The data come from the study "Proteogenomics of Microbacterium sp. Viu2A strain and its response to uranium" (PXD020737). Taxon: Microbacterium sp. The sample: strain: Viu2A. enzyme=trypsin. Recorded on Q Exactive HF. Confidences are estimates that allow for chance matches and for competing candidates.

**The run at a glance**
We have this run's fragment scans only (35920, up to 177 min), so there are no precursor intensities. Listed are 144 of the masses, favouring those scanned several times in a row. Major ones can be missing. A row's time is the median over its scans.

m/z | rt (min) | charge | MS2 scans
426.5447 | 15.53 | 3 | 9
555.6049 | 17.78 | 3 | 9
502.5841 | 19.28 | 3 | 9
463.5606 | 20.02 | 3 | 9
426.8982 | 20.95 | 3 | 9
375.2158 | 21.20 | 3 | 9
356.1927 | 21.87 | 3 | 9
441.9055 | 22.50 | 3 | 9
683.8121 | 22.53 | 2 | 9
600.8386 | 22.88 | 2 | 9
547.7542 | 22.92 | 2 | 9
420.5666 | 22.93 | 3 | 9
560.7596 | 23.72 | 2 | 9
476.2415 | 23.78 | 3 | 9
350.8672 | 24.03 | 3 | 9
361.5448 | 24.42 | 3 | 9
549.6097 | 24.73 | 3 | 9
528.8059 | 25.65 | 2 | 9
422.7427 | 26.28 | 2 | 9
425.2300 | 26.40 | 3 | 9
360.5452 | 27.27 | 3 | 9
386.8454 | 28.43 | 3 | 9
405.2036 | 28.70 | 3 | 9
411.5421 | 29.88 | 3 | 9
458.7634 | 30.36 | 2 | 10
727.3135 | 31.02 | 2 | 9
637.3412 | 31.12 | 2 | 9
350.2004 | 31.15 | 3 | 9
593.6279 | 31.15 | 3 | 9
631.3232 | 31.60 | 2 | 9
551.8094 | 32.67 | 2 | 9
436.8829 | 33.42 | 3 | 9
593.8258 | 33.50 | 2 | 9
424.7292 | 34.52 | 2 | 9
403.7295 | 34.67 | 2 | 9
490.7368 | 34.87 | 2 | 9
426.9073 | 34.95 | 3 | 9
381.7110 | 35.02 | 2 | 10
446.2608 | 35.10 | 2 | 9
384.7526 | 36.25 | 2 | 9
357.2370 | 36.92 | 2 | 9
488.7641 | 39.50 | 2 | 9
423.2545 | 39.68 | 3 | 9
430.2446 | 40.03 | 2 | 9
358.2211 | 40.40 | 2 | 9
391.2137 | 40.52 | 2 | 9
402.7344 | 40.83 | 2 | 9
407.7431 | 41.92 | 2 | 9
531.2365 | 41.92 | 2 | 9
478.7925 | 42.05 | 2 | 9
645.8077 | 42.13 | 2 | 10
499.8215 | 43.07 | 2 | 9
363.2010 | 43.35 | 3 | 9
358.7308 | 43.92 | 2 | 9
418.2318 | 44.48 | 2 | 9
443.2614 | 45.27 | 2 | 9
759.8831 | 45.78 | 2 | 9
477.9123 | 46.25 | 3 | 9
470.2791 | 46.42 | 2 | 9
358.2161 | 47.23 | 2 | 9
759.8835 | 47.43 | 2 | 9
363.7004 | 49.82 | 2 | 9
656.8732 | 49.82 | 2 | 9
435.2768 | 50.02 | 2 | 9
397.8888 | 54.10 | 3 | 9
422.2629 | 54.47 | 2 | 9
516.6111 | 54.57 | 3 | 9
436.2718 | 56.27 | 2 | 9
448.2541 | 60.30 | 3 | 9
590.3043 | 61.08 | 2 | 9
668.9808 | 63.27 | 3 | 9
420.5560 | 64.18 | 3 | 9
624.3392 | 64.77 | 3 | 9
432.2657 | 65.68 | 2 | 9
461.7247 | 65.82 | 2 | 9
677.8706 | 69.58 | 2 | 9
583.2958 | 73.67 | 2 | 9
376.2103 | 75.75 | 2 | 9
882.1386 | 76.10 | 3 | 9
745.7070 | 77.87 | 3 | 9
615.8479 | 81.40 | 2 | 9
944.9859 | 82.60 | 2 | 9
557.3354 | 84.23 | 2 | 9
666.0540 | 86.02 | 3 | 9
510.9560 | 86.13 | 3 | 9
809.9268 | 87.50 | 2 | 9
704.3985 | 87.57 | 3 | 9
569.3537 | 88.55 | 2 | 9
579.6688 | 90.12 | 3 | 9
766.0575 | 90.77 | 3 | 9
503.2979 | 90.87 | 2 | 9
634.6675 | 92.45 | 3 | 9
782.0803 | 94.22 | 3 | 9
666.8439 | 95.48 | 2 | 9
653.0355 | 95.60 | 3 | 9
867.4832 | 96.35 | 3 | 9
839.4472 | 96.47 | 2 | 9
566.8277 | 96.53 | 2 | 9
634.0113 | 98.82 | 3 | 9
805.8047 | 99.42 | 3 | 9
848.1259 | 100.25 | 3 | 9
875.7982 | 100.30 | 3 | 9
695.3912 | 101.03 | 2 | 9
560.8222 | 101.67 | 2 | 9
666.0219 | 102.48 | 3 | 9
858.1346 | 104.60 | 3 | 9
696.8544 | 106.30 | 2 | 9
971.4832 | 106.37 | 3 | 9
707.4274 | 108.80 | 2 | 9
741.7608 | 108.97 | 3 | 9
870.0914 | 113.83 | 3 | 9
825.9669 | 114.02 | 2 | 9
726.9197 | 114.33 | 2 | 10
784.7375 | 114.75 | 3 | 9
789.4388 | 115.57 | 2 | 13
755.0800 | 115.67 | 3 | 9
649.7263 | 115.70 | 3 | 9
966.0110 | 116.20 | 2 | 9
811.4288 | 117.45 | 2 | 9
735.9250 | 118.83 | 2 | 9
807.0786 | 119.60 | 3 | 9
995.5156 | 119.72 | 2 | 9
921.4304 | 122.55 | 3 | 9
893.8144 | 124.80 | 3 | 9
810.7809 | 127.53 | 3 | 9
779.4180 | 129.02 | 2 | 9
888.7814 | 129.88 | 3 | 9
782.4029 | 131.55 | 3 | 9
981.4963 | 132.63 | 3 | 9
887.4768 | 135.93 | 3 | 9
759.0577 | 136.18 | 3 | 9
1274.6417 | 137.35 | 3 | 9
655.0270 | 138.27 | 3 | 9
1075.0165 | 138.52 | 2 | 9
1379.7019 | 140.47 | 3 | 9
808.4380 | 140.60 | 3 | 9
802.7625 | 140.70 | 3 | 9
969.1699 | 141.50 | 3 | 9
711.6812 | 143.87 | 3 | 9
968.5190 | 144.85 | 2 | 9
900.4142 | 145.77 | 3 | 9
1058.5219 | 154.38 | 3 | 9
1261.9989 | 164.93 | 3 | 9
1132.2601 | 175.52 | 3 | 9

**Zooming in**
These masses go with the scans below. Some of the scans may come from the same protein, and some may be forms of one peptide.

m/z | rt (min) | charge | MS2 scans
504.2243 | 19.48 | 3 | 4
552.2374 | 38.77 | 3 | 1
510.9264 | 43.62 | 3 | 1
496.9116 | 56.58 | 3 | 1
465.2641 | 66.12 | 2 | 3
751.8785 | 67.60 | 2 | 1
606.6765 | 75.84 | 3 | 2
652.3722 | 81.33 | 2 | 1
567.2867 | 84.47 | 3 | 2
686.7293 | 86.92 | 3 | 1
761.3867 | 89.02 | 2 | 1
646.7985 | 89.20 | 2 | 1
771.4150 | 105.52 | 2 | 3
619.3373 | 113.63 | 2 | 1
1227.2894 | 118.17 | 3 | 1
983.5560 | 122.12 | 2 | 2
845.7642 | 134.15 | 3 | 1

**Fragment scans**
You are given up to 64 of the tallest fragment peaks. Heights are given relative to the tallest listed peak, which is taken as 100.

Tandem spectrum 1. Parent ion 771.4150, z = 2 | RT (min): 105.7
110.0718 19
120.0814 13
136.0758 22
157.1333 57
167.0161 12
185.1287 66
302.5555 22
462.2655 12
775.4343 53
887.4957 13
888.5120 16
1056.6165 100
Sequence: ALADDPAIAELLSSR
Conf.: highly likely, 90%
Assignments: 1056.6165 (y10), 185.1287 (b2), 157.1333 (a2), 775.4343 (y7), 888.5120 (y8), 462.2655 (y4)

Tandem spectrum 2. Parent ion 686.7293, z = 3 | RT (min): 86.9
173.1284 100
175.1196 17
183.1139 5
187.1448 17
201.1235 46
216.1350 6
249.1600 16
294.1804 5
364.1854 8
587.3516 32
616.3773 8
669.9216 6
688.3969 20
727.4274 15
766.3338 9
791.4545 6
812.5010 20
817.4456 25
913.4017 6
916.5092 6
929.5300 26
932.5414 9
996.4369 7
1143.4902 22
Sequence: TVYLQDGTLRVPVGATLVR
Conf.: highly likely, 90%
Assignments: 173.1284 (a2), 201.1235 (b2), 929.5300 (y17²⁺), 812.5010 (y8), 175.1196 (y1), 727.4274 (y14²⁺), 364.1854 (b3), 616.3773 (y6), 791.4545 (y15²⁺), 669.9216 (y13²⁺), 183.1139 (b2-H2O)
Further peaks fit a co-eluting peptide: DVLHADDFTEVETPTLTR, 3+, precursor 687.00. Ions: 587.3516 (y5), 688.3969 (y6), 766.3338 (b7), 817.4456 (y7), 913.4017 (b8), 916.5092 (y8), 1143.4902 (b10)

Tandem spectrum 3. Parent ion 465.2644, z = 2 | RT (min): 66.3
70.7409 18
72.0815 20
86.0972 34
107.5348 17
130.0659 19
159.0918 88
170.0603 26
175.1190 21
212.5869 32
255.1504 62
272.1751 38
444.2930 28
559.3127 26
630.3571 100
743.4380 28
Sequence: WLADAVVR
Conf.: almost certain, 99%
Assignments: 630.3571 (y6), 159.0918 (imm W), 272.1751 (a2), 86.0972 (imm L/I), 444.2930 (y4), 743.4380 (y7), 175.1190 (y1), 72.0815 (imm V)

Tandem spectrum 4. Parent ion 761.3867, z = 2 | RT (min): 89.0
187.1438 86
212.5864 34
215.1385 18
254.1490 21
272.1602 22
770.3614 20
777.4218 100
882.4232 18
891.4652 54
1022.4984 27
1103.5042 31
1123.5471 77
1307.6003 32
Sequence: EGIVTMNPISGTFR
Conf.: highly likely, 90%
Assignments: 777.4218 (y7), 1123.5471 (y10), 891.4652 (y8), 1022.4984 (y9), 272.1602 (a3)

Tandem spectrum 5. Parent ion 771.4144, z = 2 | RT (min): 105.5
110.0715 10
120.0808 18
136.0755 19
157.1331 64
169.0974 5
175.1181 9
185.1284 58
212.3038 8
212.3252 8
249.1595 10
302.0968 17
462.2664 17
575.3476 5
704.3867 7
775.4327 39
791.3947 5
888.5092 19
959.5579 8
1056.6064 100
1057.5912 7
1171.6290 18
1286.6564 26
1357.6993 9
The same precursor as scan 1 and at about the same time. Shared peaks include scan 1's b2, y4, y7, y8 and y10.
Sequence: ALADDPAIAELLSSR
Conf.: almost certain, 99%
Assignments: 1056.6064 (y10), 157.1331 (a2), 185.1284 (b2), 775.4327 (y7), 1286.6564 (y12), 888.5092 (y8), 1171.6290 (y11), 462.2664 (y4), 302.0968 (internal-ADD), 1357.6993 (y13), 175.1181 (y1), 959.5579 (y9), 704.3867 (y6), 575.3476 (y5), 169.0974 (internal-PA)

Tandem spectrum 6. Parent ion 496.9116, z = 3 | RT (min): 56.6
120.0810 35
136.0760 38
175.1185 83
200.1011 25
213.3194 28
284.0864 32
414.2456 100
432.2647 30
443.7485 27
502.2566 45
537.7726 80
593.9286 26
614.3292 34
Sequence: EGDLAQAWADTRR
Conf.: highly likely, 90%
Assignments: 175.1185 (y1), 537.7726 (y9²⁺), 502.2566 (y8²⁺), 284.0864 (b3-H2O), 432.2647 (y3), 200.1011 (internal-AQ)

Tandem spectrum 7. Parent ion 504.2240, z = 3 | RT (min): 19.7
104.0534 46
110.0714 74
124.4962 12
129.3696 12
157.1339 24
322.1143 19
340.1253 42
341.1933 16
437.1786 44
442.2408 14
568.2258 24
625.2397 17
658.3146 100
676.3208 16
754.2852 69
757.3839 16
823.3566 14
Sequence: HSDPMGEVSETHGK
Conf.: almost certain, 99%
Assignments: 658.3146 (y6), 110.0714 (imm H), 754.2852 (b7), 104.0534 (imm M), 437.1786 (b4), 340.1253 (b3), 322.1143 (b3-H2O), 625.2397 (b6), 757.3839 (y7), 341.1933 (y3), 442.2408 (y4)

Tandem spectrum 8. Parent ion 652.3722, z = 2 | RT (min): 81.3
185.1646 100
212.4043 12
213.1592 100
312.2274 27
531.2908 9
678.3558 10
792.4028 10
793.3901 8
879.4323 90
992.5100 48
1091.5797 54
Sequence: LVVISNFAGVER
Conf.: almost certain, 99%
Assignments: 213.1592 (b2), 185.1646 (a2), 879.4323 (y8), 1091.5797 (y10), 992.5100 (y9), 312.2274 (b3), 792.4028 (y7), 678.3558 (y6), 531.2908 (y5)

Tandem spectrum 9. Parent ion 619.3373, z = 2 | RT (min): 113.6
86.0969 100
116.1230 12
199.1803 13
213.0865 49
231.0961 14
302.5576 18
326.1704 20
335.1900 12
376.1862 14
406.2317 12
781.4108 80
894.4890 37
Sequence: ETLIDFLASTK
Conf.: almost certain, 99%
Assignments: 86.0969 (imm L/I), 781.4108 (y7), 213.0865 (b2-H2O), 894.4890 (y8), 326.1704 (b3-H2O), 376.1862 (internal-IDF), 231.0961 (b2), 406.2317 (y4), 335.1900 (y3)

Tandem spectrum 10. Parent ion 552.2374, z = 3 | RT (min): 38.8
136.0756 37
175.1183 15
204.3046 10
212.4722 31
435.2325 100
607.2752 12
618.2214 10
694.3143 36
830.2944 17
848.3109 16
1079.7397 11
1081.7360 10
Sequence: YSDHDETLSGDPYR
Conf.: highly likely, 90%
Assignments: 435.2325 (y3), 136.0756 (imm Y), 694.3143 (y6), 830.2944 (b7-H2O), 848.3109 (b7), 175.1183 (y1), 607.2752 (y5), 618.2214 (b5)

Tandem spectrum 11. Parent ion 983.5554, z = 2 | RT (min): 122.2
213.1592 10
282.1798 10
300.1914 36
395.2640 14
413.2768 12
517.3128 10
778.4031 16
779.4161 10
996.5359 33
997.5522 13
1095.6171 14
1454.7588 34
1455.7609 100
Sequence: LVSLVPFDVPPGLDTGAIR
Conf.: highly likely, 90%
Assignments: 300.1914 (b3), 1454.7588 (y14), 996.5359 (y10), 395.2640 (b4-H2O), 1095.6171 (y11), 413.2768 (b4), 213.1592 (b2), 282.1798 (b3-H2O), 517.3128 (y5)

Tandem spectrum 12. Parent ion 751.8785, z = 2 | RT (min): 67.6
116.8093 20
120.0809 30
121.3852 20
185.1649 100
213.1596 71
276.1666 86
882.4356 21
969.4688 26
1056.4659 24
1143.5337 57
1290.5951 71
Sequence: LVFSSSATVYGDTR
Conf.: highly likely, 90%
Assignments: 185.1649 (a2), 276.1666 (y2), 213.1596 (b2), 1290.5951 (y12), 1143.5337 (y11), 120.0809 (imm F), 969.4688 (y9), 882.4356 (y8)

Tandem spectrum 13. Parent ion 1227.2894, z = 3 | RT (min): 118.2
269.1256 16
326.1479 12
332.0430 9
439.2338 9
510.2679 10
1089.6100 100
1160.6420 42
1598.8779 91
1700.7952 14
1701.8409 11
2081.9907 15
Sequence: YFNPIGAHESGLIGEDPNGIPNNLAPYISQVAVGR
Conf.: about even, 60%
Assignments: 1089.6100 (y10), 1598.8779 (y15), 1160.6420 (y11), 269.1256 (internal-PNG), 2081.9907 (b20), 1700.7952 (b16), 326.1479 (internal-PNN), 510.2679 (internal-PNNLA), 439.2338 (internal-IPNN)

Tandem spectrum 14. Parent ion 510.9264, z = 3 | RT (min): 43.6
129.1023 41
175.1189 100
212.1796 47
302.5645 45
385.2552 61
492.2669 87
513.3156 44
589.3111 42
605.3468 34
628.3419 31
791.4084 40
Sequence: ERGFVAQDDGAPLR
Conf.: highly likely, 90%
Assignments: 175.1189 (y1), 385.2552 (y3), 513.3156 (y5), 589.3111 (b5), 628.3419 (y6)

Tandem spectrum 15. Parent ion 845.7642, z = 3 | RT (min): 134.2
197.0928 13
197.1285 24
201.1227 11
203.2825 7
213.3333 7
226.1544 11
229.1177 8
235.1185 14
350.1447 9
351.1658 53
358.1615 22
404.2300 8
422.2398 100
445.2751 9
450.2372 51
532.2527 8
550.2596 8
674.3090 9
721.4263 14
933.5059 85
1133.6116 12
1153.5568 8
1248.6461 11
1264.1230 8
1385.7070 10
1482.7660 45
Sequence: no confident match

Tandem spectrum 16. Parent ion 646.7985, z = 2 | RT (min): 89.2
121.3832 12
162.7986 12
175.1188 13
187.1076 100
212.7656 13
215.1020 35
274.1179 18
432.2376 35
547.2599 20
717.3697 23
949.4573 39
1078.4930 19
Sequence: DVETMAVDAWR
Conf.: almost certain, 99%
Assignments: 187.1076 (a2), 949.4573 (y8), 215.1020 (b2), 432.2376 (y3), 717.3697 (y6), 547.2599 (y4), 1078.4930 (y9), 175.1188 (y1)

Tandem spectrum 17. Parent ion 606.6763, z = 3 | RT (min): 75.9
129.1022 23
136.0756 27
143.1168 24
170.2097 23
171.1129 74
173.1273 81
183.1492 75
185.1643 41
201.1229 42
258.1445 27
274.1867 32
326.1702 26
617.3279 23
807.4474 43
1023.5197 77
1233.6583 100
Sequence: LGISLTPLDTPHQGLQK
Conf.: highly likely, 90%
Assignments: 1233.6583 (y11), 173.1273 (internal-IS-CO), 1023.5197 (y9), 171.1129 (b2), 807.4474 (y7), 201.1229 (internal-IS), 258.1445 (y2-NH3), 326.1702 (internal-PLD), 143.1168 (a2), 617.3279 (y11²⁺), 129.1022 (y1-H2O)

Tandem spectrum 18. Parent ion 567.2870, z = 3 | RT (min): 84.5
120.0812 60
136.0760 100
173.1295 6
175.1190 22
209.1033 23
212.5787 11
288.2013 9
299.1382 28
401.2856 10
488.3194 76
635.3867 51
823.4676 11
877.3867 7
Sequence: YYAHNLDSTFSLLR
Conf.: highly likely, 90%
Assignments: 136.0760 (imm Y), 488.3194 (y4), 120.0812 (imm F), 635.3867 (y5), 299.1382 (a2), 209.1033 (internal-AH), 175.1190 (y1), 823.4676 (y7), 401.2856 (y3), 288.2013 (y2), 877.3867 (b7)

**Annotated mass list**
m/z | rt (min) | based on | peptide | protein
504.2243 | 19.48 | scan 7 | HSDPMGEVSETHGK | anthranilate synthase (A0AAJ5SHN7)
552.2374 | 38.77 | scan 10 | YSDHDETLSGDPYR | glgB
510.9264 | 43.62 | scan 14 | ERGFVAQDDGAPLR | anthranilate synthase (A0AAJ5SHN7)
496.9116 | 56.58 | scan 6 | EGDLAQAWADTRR | galE
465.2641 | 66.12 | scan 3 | WLADAVVR | Universal stress protein (A0ACD4B3Q7)
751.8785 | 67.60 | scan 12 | LVFSSSATVYGDTR | galE
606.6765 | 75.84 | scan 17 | LGISLTPLDTPHQGLQK | anthranilate synthase (A0AAJ5SHN7)
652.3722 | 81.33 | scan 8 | LVVISNFAGVER | glgB
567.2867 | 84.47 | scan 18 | YYAHNLDSTFSLLR | galE
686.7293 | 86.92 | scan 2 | TVYLQDGTLRVPVGATLVR | anthranilate synthase (A0AAJ5SHN7)
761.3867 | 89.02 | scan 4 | EGIVTMNPISGTFR | anthranilate synthase (A0AAJ5SHN7)
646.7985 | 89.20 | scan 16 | DVETMAVDAWR | galE
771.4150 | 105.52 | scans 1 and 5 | ALADDPAIAELLSSR | anthranilate synthase (A0AAJ5SHN7)
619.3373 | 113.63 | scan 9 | ETLIDFLASTK | anthranilate synthase (A0AAJ5SHN7)
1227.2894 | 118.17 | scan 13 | YFNPIGAHESGLIGEDPNGIPNNLAPYISQVAVGR (uncertain) | galE, if the peptide is right
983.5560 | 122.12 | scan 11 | LVSLVPFDVPPGLDTGAIR | Universal stress protein (A0ACD4B3Q7)
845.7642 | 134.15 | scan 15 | unknown | -

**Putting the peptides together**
- Scans 1, 2, 4, 5, 7, 9, 14 and 17: 7 peptides of anthranilate synthase (PWF71_09905, A0AAJ5SHN7, Microbacterium maritypicum). These scans cover residues 66-79, 195-208, 217-227, 340-372, 403-417 and 533-549 of its 627 residues.
- Scans 3 and 11: 2 peptides of Universal stress protein (NMQ05_14305, A0ACD4B3Q7, Microbacterium maritypicum). These scans cover residues 66-73 and 184-202 of its 294 residues.
- Scans 6, 12, 16 and 18: 4 peptides of UDP-glucose 4-epimerase (galE, A0AAJ5SHB1, Microbacterium maritypicum). These scans cover residues 96-109, 119-132, 293-305 and 317-327 of its 338 residues. Scan 13 may belong here too.
- Scans 8 and 10: 2 peptides of 1,4-alpha-glucan branching enzyme GlgB (glgB, A0A4Y4B6P6, Microbacterium maritypicum). These scans cover residues 91-104 and 650-661 of its 734 residues.